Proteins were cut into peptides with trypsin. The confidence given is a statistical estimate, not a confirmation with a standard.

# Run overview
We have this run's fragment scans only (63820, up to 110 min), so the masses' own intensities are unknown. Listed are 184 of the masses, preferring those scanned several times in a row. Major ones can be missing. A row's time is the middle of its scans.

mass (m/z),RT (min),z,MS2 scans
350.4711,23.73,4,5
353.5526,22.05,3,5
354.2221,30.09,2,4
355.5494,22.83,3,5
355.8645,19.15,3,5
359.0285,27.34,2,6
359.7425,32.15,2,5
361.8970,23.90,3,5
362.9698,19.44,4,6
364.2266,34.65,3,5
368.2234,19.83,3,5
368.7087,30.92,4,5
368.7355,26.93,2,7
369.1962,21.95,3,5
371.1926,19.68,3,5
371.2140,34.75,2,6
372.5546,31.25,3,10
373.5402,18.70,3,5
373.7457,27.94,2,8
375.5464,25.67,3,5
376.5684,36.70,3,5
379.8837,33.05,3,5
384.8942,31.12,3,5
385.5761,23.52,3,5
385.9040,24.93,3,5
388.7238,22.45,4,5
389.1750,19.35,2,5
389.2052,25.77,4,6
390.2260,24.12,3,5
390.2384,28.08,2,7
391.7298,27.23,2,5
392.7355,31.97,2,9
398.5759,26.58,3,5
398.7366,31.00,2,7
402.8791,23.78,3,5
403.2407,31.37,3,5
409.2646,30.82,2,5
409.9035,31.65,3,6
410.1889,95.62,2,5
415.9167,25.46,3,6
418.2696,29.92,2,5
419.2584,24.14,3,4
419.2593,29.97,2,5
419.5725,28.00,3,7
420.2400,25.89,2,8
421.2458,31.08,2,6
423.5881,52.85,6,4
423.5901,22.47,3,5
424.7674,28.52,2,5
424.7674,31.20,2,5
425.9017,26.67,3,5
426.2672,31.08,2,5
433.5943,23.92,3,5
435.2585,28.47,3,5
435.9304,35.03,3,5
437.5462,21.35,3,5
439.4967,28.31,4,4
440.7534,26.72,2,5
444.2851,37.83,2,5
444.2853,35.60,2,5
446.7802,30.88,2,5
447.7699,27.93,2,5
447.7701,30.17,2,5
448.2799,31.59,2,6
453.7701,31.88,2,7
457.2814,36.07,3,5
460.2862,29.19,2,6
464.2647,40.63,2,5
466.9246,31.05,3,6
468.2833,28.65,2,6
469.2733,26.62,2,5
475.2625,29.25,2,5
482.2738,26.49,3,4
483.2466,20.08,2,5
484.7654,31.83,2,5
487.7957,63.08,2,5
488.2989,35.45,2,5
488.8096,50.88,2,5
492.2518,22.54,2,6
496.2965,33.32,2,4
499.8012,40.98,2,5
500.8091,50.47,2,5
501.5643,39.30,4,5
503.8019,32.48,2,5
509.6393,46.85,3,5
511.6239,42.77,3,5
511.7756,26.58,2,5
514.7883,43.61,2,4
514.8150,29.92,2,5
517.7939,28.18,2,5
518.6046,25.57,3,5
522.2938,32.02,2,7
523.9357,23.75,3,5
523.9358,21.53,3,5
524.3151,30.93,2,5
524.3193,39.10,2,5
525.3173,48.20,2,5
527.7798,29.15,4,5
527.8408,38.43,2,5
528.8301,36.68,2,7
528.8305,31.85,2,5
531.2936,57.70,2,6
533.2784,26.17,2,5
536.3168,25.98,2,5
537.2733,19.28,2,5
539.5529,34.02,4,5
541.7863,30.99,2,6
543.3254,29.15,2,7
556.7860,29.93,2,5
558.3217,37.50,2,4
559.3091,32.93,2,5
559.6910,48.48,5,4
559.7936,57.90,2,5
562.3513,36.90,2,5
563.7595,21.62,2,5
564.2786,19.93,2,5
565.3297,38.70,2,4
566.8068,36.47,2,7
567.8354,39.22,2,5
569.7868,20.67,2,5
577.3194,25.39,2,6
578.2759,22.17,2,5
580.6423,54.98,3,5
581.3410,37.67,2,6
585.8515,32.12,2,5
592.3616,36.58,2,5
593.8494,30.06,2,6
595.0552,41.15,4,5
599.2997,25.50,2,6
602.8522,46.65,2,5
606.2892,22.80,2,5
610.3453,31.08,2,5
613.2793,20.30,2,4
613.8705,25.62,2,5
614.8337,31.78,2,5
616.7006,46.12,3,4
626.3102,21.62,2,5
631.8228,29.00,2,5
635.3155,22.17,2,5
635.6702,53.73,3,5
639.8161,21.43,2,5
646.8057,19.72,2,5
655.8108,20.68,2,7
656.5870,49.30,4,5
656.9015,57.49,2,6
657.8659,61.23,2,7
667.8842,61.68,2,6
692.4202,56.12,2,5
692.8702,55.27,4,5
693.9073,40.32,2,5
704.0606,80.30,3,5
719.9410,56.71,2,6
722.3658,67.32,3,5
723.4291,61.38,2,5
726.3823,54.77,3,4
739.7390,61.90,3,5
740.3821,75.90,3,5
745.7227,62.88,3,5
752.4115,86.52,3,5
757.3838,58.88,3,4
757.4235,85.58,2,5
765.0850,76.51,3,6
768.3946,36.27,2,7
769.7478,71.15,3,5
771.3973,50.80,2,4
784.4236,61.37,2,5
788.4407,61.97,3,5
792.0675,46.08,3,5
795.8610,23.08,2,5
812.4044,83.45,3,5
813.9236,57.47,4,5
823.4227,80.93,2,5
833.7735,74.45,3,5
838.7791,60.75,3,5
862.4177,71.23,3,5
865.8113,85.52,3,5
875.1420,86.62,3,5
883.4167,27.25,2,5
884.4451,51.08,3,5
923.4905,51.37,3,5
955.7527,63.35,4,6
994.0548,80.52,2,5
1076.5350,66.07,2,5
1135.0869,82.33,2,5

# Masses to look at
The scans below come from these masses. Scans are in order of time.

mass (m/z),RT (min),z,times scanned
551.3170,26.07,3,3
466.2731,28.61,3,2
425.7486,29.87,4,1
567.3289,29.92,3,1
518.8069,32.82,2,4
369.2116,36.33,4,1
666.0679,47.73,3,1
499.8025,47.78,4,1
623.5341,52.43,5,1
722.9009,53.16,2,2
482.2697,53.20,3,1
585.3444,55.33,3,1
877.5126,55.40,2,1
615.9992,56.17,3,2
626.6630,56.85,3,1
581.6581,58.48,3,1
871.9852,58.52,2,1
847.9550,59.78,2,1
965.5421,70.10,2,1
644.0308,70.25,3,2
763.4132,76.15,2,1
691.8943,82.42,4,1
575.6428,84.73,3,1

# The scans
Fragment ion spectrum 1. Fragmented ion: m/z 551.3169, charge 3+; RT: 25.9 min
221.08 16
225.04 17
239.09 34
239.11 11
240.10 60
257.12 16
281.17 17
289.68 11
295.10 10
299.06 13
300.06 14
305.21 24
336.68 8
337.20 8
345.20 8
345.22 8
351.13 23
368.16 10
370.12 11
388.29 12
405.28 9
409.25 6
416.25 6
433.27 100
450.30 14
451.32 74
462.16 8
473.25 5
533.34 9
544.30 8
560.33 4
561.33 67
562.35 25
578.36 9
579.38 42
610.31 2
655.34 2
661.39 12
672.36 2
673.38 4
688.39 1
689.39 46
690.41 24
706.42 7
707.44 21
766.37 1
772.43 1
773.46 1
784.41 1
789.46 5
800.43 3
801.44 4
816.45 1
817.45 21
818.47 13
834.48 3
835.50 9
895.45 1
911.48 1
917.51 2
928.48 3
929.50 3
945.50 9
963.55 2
Fragment matches: 257.12 = int. QQ; 305.21 = whole tag; 405.28 = a1; 433.27 = b1; 451.32 = y1; 533.34 = a2; 544.30 = b2-NH3; 561.33 = b2; 562.35 = y2-NH3; 579.38 = y2; 661.39 = a3; 672.36 = b3-NH3; 689.39 = b3; 690.41 = y3-NH3; 707.44 = y3; 789.46 = a4; 817.45 = b4; 818.47 = y4-NH3; 835.50 = y4; 917.51 = a5; 928.48 = b5-NH3; 945.50 = b5; 963.55 = y5
Sequence: [TMTpro]-QQQQQQQK[TMTpro] (99%)

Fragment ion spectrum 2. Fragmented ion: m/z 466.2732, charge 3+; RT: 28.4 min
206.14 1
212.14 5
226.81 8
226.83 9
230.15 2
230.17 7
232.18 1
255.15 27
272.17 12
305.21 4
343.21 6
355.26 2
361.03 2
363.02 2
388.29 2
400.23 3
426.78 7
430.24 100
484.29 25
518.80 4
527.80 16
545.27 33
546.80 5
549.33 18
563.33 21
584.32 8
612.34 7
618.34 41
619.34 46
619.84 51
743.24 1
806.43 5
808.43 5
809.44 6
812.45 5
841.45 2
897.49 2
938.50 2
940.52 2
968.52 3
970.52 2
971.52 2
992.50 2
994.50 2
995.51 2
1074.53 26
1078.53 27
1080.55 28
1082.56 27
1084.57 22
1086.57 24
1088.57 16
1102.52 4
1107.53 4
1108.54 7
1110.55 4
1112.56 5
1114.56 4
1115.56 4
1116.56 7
Fragment matches: 255.15 = y2-NH3; 272.17 = y2; 305.21 = whole tag; 343.21 = y3; 426.78 = b2²⁺; 430.24 = y4; 484.29 = b3²⁺; 518.80 = b4-H2O²⁺; 527.80 = b4²⁺; 545.27 = y5; 563.33 = b5²⁺
Sequence: [TMTpro]-K[TMTpro]DDSAPR (95%)

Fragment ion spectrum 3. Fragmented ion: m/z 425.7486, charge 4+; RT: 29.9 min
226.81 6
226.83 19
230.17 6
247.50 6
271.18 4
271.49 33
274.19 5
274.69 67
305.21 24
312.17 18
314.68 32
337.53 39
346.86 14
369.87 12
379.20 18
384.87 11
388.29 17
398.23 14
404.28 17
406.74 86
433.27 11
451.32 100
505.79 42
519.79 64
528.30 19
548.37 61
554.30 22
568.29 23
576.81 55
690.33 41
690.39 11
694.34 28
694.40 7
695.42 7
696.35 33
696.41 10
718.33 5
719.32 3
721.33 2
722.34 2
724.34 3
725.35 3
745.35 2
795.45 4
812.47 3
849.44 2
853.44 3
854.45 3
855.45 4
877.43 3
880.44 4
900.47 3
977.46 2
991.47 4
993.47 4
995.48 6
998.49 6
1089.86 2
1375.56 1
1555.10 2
Fragment matches: 271.18 = b2²⁺; 271.49 = b4³⁺; 274.69 = y2²⁺; 305.21 = whole tag; 346.86 = b6³⁺; 384.87 = b7³⁺; 398.23 = b4-NH3²⁺; 404.28 = b1; 406.74 = b4²⁺; 451.32 = y1; 519.79 = b6²⁺; 548.37 = y2; 568.29 = b7-NH3²⁺; 576.81 = b7²⁺; 795.45 = b4-NH3; 812.47 = b4
Sequence: [TMTpro]-VHRDPENPK[TMTpro] (99%)

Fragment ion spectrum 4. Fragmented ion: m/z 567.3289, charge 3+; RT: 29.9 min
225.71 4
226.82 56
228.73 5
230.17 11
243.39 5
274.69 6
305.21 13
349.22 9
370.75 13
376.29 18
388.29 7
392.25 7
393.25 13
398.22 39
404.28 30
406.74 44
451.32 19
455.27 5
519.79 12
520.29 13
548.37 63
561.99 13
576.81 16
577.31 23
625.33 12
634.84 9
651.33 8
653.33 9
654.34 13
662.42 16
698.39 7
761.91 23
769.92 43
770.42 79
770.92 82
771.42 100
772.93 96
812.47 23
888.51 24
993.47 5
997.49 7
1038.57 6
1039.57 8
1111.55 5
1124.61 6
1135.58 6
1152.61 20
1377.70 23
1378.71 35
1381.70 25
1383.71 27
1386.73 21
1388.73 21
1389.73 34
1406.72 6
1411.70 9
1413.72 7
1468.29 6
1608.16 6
The same neutral mass as scan 3, at another charge and at about the same time. The peaks in common include that scan's b1, b4, b4²⁺, b6²⁺, b7²⁺, y1, y2 and y2²⁺.
Fragment matches: 274.69 = y2²⁺; 305.21 = whole tag; 349.22 = b3²⁺; 376.29 = a1; 398.22 = b4-NH3²⁺; 404.28 = b1; 406.74 = b4²⁺; 451.32 = y1; 455.27 = b5²⁺; 519.79 = b6²⁺; 520.29 = b6²⁺ 13C; 548.37 = y2; 576.81 = b7²⁺; 625.33 = b8²⁺; 662.42 = y3; 812.47 = b4; 888.51 = y5; 1038.57 = b6; 1039.57 = b6 13C; 1124.61 = a7; 1135.58 = b7-NH3; 1152.61 = b7
Sequence: [TMTpro]-VHRDPENPK[TMTpro] (99%)

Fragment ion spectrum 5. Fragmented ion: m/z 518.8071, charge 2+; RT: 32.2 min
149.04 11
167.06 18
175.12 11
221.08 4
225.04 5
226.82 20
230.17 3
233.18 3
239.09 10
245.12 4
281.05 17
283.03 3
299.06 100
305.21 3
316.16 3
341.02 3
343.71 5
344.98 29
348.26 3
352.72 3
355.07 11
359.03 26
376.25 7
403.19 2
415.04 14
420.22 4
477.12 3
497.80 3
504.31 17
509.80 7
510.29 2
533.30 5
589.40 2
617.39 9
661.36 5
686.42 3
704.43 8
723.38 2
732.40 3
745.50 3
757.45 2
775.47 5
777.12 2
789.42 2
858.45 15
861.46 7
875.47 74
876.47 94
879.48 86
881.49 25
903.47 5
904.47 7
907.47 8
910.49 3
Fragment matches: 175.12 = y1; 245.12 = y2-NH3; 305.21 = whole tag; 316.16 = y3-NH3; 348.26 = a1; 376.25 = b1; 403.19 = y4-NH3; 420.22 = y4; 504.31 = b2; 509.80 = precursor-H2O²⁺; 510.29 = precursor-NH3²⁺; 533.30 = y5; 589.40 = a3; 617.39 = b3; 661.36 = y6; 686.42 = b4-H2O; 704.43 = b4; 757.45 = b5-H2O; 775.47 = b5
Sequence: [TMTpro]-AQLSASR (90%)

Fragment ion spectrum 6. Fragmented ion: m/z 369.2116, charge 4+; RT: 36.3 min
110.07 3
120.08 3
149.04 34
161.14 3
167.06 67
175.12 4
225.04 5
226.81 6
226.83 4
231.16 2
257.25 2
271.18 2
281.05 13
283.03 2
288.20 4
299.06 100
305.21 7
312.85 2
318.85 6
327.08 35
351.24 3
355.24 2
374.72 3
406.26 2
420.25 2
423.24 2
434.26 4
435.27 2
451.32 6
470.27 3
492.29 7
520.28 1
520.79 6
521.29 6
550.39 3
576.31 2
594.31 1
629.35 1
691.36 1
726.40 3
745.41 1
Fragment matches: 110.07 = imm. H; 120.08 = imm. F; 175.12 = y1; 271.18 = y2-NH3; 288.20 = y2; 305.21 = whole tag; 374.72 = b4²⁺; 406.26 = a1; 423.24 = b5²⁺; 434.26 = b1; 435.27 = y3; 470.27 = y8²⁺; 492.29 = y4; 520.28 = b7²⁺; 520.79 = y9²⁺; 521.29 = y9²⁺ 13C; 629.35 = y5; 726.40 = y6
Sequence: [TMTpro]-Q[Deamidated]TGRPHGFLR (90%)

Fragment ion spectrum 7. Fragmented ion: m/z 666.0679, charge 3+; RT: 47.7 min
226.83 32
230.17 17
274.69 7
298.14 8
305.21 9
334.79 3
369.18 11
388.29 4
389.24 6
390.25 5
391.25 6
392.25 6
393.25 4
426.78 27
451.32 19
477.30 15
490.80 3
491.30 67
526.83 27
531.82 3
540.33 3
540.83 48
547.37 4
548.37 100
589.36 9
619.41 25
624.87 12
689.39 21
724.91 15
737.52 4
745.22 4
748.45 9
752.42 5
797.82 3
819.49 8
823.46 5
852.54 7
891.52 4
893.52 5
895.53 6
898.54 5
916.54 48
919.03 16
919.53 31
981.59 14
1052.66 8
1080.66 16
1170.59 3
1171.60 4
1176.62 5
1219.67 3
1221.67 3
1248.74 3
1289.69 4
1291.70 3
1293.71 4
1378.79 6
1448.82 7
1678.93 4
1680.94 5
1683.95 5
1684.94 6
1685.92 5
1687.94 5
Fragment matches: 274.69 = y2²⁺; 298.14 = int. PAE; 305.21 = whole tag; 369.18 = int. PAEA; 426.78 = b2²⁺; 451.32 = y1; 491.30 = b3²⁺; 531.82 = b4-H2O²⁺; 540.83 = b4²⁺; 548.37 = y2; 589.36 = b5²⁺; 619.41 = y3; 624.87 = b6²⁺; 689.39 = b7²⁺; 724.91 = b8²⁺; 737.52 = b1; 748.45 = y4; 819.49 = y5; 852.54 = b2; 898.54 = y6-H2O; 916.54 = y6; 981.59 = b3; 1052.66 = a4; 1080.66 = b4; 1248.74 = b6; 1448.82 = b8
Sequence: [TMTpro]-K[TMTpro]DEVPAEAPK[TMTpro] (99%)

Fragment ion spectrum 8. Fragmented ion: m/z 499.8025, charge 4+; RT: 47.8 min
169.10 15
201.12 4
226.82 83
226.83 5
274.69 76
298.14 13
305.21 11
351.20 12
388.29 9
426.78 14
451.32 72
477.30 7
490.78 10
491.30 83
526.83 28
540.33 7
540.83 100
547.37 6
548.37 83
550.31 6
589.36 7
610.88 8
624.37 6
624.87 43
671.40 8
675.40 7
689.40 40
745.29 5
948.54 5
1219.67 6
Same neutral mass as scan 7, at another charge and at about the same time. Shared peaks include that scan's b3²⁺, b4²⁺, b5²⁺, b6²⁺, b7²⁺, y1, y2 and y2²⁺.
Fragment matches: 169.10 = int. PA; 274.69 = y2²⁺; 298.14 = int. PAE; 305.21 = whole tag; 426.78 = b2²⁺; 451.32 = y1; 491.30 = b3²⁺; 540.83 = b4²⁺; 548.37 = y2; 589.36 = b5²⁺; 624.87 = b6²⁺; 689.40 = b7²⁺
Sequence: [TMTpro]-K[TMTpro]DEVPAEAPK[TMTpro] (99%)

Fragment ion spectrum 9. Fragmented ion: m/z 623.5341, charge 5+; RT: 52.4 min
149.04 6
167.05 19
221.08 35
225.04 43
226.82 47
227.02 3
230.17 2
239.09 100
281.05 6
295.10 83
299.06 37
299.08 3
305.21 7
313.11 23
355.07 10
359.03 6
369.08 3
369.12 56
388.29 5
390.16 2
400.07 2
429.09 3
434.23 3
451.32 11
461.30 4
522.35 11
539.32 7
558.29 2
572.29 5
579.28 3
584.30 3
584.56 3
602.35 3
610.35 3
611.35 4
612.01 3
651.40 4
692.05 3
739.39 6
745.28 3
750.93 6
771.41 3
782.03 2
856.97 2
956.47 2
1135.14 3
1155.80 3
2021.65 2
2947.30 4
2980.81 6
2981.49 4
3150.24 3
Fragment matches: 305.21 = whole tag; 451.32 = y1; 522.35 = y2; 539.32 = b2; 610.35 = b3; 612.01 = b11³⁺; 651.40 = y3; 739.39 = b4; 750.93 = b8²⁺
Sequence: [TMTpro]-SFAESEIK[TMTpro]PHVTHM[Oxidation]DEEAK[TMTpro] (90%)

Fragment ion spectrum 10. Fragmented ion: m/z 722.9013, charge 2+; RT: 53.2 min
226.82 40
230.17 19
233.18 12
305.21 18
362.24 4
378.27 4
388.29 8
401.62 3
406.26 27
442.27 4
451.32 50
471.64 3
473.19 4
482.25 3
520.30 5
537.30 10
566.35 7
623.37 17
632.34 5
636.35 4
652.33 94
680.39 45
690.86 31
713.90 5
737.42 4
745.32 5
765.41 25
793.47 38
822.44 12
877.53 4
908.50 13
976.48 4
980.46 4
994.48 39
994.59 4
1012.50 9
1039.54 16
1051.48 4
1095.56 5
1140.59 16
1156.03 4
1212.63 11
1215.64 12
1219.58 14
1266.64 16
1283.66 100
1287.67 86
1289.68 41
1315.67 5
Fragment matches: 305.21 = whole tag; 378.27 = a1; 406.26 = b1; 451.32 = y1; 537.30 = b2; 566.35 = y2; 623.37 = y3; 652.33 = b3; 680.39 = y4; 713.90 = precursor-H2O²⁺; 737.42 = a4; 765.41 = b4; 793.47 = y5; 822.44 = b5; 908.50 = y6; 976.48 = b7-H2O; 994.48 = b7; 1039.54 = y7
Sequence: [TMTpro]-TMDIGGDK[TMTpro] (99%)

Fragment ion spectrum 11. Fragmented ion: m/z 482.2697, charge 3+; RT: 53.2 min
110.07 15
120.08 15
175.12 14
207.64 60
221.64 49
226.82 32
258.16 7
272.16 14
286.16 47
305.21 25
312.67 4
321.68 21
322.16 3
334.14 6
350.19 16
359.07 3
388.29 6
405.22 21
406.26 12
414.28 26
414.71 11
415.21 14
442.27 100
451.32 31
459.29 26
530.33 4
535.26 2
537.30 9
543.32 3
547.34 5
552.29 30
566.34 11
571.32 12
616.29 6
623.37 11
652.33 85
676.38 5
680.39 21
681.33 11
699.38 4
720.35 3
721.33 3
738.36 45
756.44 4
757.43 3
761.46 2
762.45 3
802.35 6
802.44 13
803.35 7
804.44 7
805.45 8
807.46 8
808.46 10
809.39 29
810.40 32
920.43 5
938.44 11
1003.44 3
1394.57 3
Same neutral mass as scan 10, at another charge and at about the same time. Recurring here: that scan's b1, b2, b3, y1, y2, y3 and y4.
Fragment matches: 305.21 = whole tag; 406.26 = b1; 451.32 = y1; 537.30 = b2; 566.34 = y2; 623.37 = y3; 652.33 = b3; 680.39 = y4
Sequence: [TMTpro]-TMDIGGDK[TMTpro] (99%)

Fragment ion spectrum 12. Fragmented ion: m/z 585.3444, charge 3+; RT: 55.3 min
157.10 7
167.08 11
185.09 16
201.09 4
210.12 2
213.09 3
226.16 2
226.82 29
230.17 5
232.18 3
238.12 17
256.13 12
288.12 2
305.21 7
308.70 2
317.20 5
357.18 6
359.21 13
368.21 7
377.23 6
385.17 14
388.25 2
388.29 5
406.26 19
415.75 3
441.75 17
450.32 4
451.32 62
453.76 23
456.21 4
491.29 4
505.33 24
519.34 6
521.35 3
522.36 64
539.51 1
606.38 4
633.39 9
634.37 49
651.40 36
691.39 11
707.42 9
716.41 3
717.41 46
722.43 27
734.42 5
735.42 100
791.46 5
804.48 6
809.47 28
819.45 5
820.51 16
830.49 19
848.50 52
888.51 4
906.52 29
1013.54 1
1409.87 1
Fragment matches: 157.10 = int. PS-CO; 167.08 = int. PS-H2O; 185.09 = int. PS; 201.09 = int. AE; 226.16 = y1²⁺; 238.12 = int. PSA-H2O; 256.13 = int. PSA; 288.12 = int. SAE; 305.21 = whole tag; 317.20 = y3-H2O²⁺; 385.17 = int. PSAE; 406.26 = b1; 451.32 = y1; 453.76 = y6²⁺; 456.21 = int. PSAEA; 505.33 = b2; 522.36 = y2; 606.38 = a3; 633.39 = y3-H2O; 634.37 = b3; 651.40 = y3; 707.42 = a4; 717.41 = b4-H2O; 722.43 = y4; 735.42 = b4; 791.46 = y5-H2O; 809.47 = y5; 820.51 = a5; 830.49 = b5-H2O; 848.50 = b5; 888.51 = y6-H2O; 906.52 = y6
Sequence: [TMTpro]-TVETLPSAEAK[TMTpro] (99%)

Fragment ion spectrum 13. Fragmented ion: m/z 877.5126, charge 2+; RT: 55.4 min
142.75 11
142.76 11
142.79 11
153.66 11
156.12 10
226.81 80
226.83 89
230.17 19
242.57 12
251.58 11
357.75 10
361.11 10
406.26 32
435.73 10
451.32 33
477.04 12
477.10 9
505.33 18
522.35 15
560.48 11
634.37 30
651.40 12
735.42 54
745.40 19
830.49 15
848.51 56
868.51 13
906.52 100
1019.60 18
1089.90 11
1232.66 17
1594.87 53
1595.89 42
The same neutral mass as scan 12, in a different charge state and at about the same time. Recurring here: that scan's b2, b3, b4, b5, y1, y2, y3 and y6.
Fragment matches: 406.26 = b1; 451.32 = y1; 505.33 = b2; 522.35 = y2; 634.37 = b3; 651.40 = y3; 735.42 = b4; 830.49 = b5-H2O; 848.51 = b5; 868.51 = precursor-H2O²⁺; 906.52 = y6; 1019.60 = y7; 1232.66 = b9
Sequence: [TMTpro]-TVETLPSAEAK[TMTpro] (99%)

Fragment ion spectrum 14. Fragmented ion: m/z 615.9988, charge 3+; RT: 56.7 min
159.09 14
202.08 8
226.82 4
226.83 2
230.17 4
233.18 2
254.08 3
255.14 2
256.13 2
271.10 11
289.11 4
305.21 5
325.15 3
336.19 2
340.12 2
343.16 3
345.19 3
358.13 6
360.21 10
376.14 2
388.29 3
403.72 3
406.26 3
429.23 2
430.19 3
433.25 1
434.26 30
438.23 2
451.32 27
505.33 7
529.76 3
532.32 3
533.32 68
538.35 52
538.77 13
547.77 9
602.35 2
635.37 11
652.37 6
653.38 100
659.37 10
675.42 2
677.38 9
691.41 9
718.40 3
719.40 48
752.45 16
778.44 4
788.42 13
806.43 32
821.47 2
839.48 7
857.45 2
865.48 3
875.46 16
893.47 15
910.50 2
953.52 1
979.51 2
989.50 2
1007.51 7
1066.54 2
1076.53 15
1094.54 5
Fragment matches: 159.09 = imm. W; 202.08 = int. SN; 271.10 = int. SSN-H2O; 289.11 = int. SSN; 305.21 = whole tag; 376.14 = int. SSNS; 406.26 = a1; 434.26 = b1; 451.32 = y1; 505.33 = a2; 533.32 = b2; 538.35 = y2; 635.37 = y3-H2O; 653.38 = y3; 691.41 = a3; 719.40 = b3; 752.45 = y4; 778.44 = a4; 788.42 = b4-H2O; 806.43 = b4; 821.47 = y5-H2O; 839.48 = y5; 865.48 = a5; 875.46 = b5-H2O; 893.47 = b5; 953.52 = y6; 979.51 = a6; 989.50 = b6-H2O; 1007.51 = b6; 1066.54 = a7; 1076.53 = b7-H2O; 1094.54 = b7
Sequence: [TMTpro]-EVWSSNSVDSK[TMTpro] (99%)

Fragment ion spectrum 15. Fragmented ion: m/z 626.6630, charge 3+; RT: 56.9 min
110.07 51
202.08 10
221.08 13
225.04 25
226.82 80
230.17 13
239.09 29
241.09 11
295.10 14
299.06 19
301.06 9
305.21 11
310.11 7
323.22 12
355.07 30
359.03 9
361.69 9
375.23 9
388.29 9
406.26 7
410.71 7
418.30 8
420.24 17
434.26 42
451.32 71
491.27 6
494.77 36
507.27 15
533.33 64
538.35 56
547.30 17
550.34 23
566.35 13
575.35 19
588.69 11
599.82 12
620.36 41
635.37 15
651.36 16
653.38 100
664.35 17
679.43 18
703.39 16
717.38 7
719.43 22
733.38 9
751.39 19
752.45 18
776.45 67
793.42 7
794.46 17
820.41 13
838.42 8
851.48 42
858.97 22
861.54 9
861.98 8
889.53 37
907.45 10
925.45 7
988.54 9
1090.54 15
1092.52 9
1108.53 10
Against scan 14, this peptide measures about 31.99 Da heavier. Shared peaks include scan 14's b1, b2, y1, y2, y3 and y4. Shifted by that mass: scan 14's b3 to 751.39, b4 to 838.42, b5 to 925.45.
Fragment matches: 305.21 = whole tag; 406.26 = a1; 420.24 = y5²⁺; 434.26 = b1; 451.32 = y1; 533.33 = b2; 538.35 = y2; 635.37 = y3-H2O; 653.38 = y3; 733.38 = b3-H2O; 751.39 = b3; 752.45 = y4; 820.41 = b4-H2O; 838.42 = b4; 907.45 = b5-H2O; 925.45 = b5; 1108.53 = b7-H2O
Sequence: [TMTpro]-EVW[Dioxidation]SSNSVDSK[TMTpro] (90%)

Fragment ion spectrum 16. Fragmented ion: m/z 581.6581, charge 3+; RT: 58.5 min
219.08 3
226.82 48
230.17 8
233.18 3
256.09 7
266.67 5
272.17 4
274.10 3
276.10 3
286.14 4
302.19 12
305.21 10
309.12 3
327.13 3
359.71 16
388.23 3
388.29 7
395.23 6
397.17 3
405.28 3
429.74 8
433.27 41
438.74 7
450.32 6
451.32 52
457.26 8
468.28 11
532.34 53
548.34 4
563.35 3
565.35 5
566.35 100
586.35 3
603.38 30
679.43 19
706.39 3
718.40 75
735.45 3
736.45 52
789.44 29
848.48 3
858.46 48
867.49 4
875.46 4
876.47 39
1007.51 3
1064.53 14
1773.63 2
Fragment matches: 219.08 = int. SM; 256.09 = int. DAS-H2O; 274.10 = int. DAS; 276.10 = int. SMG; 286.14 = int. VAD; 305.21 = whole tag; 405.28 = a1; 433.27 = b1; 451.32 = y1; 532.34 = b2; 548.34 = y2-H2O; 566.35 = y2; 586.35 = b3-NH3; 603.38 = b3; 679.43 = y3; 718.40 = b4; 736.45 = y4; 789.44 = b5; 848.48 = a6; 858.46 = b6-H2O; 867.49 = y5; 876.47 = b6; 1007.51 = b7; 1064.53 = b8
Sequence: [TMTpro]-QVADASMGLDK[TMTpro] (99%)

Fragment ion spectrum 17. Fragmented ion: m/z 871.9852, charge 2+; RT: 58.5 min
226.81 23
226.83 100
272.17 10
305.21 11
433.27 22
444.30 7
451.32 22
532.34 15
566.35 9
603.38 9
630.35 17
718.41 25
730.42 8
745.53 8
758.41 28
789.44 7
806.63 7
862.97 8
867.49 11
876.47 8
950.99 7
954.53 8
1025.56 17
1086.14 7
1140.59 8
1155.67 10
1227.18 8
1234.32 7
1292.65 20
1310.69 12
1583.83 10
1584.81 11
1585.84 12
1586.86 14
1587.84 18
Same neutral mass as scan 16, in a different charge state and at about the same time. Recurring here: that scan's b2, b3, b4, b5, b6, y1, y2 and y5.
Fragment matches: 305.21 = whole tag; 433.27 = b1; 451.32 = y1; 532.34 = b2; 566.35 = y2; 603.38 = b3; 718.41 = b4; 789.44 = b5; 862.97 = precursor-H2O²⁺; 867.49 = y5; 876.47 = b6; 954.53 = y6; 1025.56 = y7; 1140.59 = y8; 1292.65 = b10; 1310.69 = y10
Sequence: [TMTpro]-QVADASMGLDK[TMTpro] (99%)

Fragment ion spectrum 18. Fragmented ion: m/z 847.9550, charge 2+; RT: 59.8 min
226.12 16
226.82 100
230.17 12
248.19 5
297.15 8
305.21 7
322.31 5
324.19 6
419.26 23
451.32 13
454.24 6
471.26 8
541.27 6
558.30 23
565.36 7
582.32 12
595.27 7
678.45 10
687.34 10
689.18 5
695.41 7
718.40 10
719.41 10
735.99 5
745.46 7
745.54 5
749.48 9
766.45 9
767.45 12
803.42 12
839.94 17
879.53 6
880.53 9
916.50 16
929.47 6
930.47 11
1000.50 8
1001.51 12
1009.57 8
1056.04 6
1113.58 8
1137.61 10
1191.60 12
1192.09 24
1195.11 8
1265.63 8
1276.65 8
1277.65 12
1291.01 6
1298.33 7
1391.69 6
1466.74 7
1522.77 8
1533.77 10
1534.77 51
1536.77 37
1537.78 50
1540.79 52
Fragment matches: 305.21 = whole tag; 419.26 = b1; 454.24 = y4-NH3; 471.26 = y4; 541.27 = y5-NH3; 558.30 = y5; 582.32 = b2; 687.34 = y6; 695.41 = b3; 766.45 = b4; 879.53 = b5; 929.47 = y8; 1000.50 = y9; 1113.58 = y10; 1137.61 = b7; 1276.65 = y11; 1277.65 = y11 13C
Sequence: [TMTpro]-NYLALEESPQAR (99%)

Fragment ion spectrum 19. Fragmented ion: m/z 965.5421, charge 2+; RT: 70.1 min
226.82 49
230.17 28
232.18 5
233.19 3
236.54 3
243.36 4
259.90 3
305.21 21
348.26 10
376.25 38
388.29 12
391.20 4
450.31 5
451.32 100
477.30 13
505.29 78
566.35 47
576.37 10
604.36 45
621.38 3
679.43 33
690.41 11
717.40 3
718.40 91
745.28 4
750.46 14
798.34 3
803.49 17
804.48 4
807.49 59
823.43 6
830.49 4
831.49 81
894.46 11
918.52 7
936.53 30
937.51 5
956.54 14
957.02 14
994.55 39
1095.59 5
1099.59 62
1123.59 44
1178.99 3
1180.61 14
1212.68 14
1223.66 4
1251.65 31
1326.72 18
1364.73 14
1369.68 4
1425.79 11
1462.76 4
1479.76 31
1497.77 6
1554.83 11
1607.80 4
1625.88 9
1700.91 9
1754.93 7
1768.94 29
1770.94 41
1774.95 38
Fragment matches: 305.21 = whole tag; 348.26 = a1; 376.25 = b1; 391.20 = int. NIY; 451.32 = y1; 477.30 = a2; 505.29 = b2; 566.35 = y2; 576.37 = a3; 604.36 = b3; 679.43 = y3; 690.41 = a4; 718.40 = b4; 750.46 = y4; 803.49 = a5; 807.49 = y5; 831.49 = b5; 918.52 = y6-H2O; 936.53 = y6; 956.54 = precursor-H2O²⁺; 957.02 = precursor-NH3²⁺; 994.55 = b6; 1095.59 = a7; 1099.59 = y7; 1123.59 = b7; 1180.61 = b8; 1212.68 = y8; 1223.66 = a9; 1251.65 = b9; 1326.72 = y9; 1364.73 = b10; 1425.79 = y10; 1479.76 = b11; 1554.83 = y11
Sequence: [TMTpro]-AEVNIYEGALDK[TMTpro] (99%)

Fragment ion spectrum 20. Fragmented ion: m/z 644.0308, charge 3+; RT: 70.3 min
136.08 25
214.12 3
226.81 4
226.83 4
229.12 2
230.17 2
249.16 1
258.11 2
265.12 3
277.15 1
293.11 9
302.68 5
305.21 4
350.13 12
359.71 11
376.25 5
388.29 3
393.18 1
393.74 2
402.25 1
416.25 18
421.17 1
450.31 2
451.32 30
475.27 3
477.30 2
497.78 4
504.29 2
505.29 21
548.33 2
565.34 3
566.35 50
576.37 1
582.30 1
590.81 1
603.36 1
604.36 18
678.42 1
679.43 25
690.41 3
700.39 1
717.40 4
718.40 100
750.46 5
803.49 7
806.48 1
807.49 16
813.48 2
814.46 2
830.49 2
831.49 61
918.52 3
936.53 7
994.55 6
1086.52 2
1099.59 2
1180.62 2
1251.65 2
Same neutral mass as scan 19, in a different charge state and at about the same time. Shared peaks include that scan's b9, y1, y2, y3, y4, y5, y6 and y7.
Fragment matches: 136.08 = imm. Y; 214.12 = int. VN; 229.12 = int. EV; 249.16 = int. IY-CO; 258.11 = int. EGA; 265.12 = int. YE-CO; 277.15 = int. IY; 293.11 = int. YE; 305.21 = whole tag; 350.13 = int. YEG; 376.25 = b1; 421.17 = int. YEGA; 451.32 = y1; 477.30 = a2; 505.29 = b2; 548.33 = y2-H2O; 566.35 = y2; 576.37 = a3; 604.36 = b3; 679.43 = y3; 690.41 = a4; 700.39 = b4-H2O; 718.40 = b4; 750.46 = y4; 803.49 = a5; 807.49 = y5; 813.48 = b5-H2O; 814.46 = b5-NH3; 831.49 = b5; 918.52 = y6-H2O; 936.53 = y6; 994.55 = b6; 1099.59 = y7; 1180.62 = b8; 1251.65 = b9
Sequence: [TMTpro]-AEVNIYEGALDK[TMTpro] (99%)

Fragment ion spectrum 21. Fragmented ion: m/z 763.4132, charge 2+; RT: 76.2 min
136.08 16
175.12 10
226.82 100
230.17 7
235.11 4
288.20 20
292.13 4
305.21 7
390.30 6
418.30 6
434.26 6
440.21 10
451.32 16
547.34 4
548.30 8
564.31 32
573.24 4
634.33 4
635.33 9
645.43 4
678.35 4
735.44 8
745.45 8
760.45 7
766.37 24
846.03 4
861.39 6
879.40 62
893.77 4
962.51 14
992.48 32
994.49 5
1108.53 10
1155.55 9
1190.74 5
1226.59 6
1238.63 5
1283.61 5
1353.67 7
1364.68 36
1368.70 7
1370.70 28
Fragment matches: 175.12 = y1; 288.20 = y2; 305.21 = whole tag; 390.30 = a1; 418.30 = b1; 564.31 = y4; 645.43 = b3; 760.45 = b4; 766.37 = y6; 962.51 = b6; 994.49 = y8; 1108.53 = y9; 1238.63 = b8
Sequence: [TMTpro]-INLDSDFEIR (90%); alternatively [TMTpro]-INIDSDFEIR (5%)
Mass alone cannot separate the I and L versions.

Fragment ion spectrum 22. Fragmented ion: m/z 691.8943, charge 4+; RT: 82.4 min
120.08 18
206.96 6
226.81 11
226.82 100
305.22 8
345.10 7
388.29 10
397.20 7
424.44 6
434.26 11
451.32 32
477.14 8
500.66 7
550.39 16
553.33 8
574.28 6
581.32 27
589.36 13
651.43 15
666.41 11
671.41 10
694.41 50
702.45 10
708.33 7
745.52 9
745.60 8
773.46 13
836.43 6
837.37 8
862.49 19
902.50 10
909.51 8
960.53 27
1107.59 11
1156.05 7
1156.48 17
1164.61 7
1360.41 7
Fragment matches: 120.08 = imm. F; 305.22 = whole tag; 434.26 = b1; 451.32 = y1; 550.39 = y2; 553.33 = a2; 581.32 = b2; 651.43 = y3; 666.41 = a3; 671.41 = y6²⁺; 694.41 = b3; 773.46 = y8²⁺; 862.49 = b5; 902.50 = y10²⁺; 909.51 = y5
Sequence: [TMTpro]-EFIPAVEEGFK[TMTpro]EQ[Deamidated]TVK[TMTpro] (98%)

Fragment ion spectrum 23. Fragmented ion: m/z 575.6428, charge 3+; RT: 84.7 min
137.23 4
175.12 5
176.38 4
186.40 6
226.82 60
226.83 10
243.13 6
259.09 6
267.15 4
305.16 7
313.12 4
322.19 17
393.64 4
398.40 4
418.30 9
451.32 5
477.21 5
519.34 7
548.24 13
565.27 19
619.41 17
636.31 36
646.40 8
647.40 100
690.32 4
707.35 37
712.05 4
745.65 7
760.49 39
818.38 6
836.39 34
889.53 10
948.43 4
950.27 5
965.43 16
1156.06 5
Fragment matches: 175.12 = y1; 243.13 = int. LE; 259.09 = int. EE; 305.16 = y2-NH3; 322.19 = y2; 418.30 = b1; 519.34 = b2; 548.24 = y4-NH3; 565.27 = y4; 619.41 = a4; 636.31 = y5; 647.40 = b4; 690.32 = y6-NH3; 707.35 = y6; 760.49 = b5; 818.38 = y7-H2O; 836.39 = y7; 889.53 = b6; 965.43 = y8
Sequence: [TMTpro]-LTGALEEAANEFR (99%)

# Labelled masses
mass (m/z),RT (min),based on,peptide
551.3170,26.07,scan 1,[TMTpro]-QQQQQQQK[TMTpro]
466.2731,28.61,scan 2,[TMTpro]-K[TMTpro]DDSAPR
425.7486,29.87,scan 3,[TMTpro]-VHRDPENPK[TMTpro]
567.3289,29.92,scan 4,[TMTpro]-VHRDPENPK[TMTpro]
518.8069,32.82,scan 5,[TMTpro]-AQLSASR
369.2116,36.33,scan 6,[TMTpro]-Q[Deamidated]TGRPHGFLR
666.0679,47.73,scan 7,[TMTpro]-K[TMTpro]DEVPAEAPK[TMTpro]
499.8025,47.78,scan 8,[TMTpro]-K[TMTpro]DEVPAEAPK[TMTpro]
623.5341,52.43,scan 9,[TMTpro]-SFAESEIK[TMTpro]PHVTHM[Oxidation]DEEAK[TMTpro]
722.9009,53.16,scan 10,[TMTpro]-TMDIGGDK[TMTpro]
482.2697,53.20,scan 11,[TMTpro]-TMDIGGDK[TMTpro]
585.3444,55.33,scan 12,[TMTpro]-TVETLPSAEAK[TMTpro]
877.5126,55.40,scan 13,[TMTpro]-TVETLPSAEAK[TMTpro]
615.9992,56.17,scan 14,[TMTpro]-EVWSSNSVDSK[TMTpro]
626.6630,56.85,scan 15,[TMTpro]-EVW[Dioxidation]SSNSVDSK[TMTpro]
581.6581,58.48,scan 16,[TMTpro]-QVADASMGLDK[TMTpro]
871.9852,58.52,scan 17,[TMTpro]-QVADASMGLDK[TMTpro]
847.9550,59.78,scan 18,[TMTpro]-NYLALEESPQAR
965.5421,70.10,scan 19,[TMTpro]-AEVNIYEGALDK[TMTpro]
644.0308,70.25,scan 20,[TMTpro]-AEVNIYEGALDK[TMTpro]
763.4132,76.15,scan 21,[TMTpro]-INLDSDFEIR
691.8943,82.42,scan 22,[TMTpro]-EFIPAVEEGFK[TMTpro]EQ[Deamidated]TVK[TMTpro]
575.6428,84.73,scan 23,[TMTpro]-LTGALEEAANEFR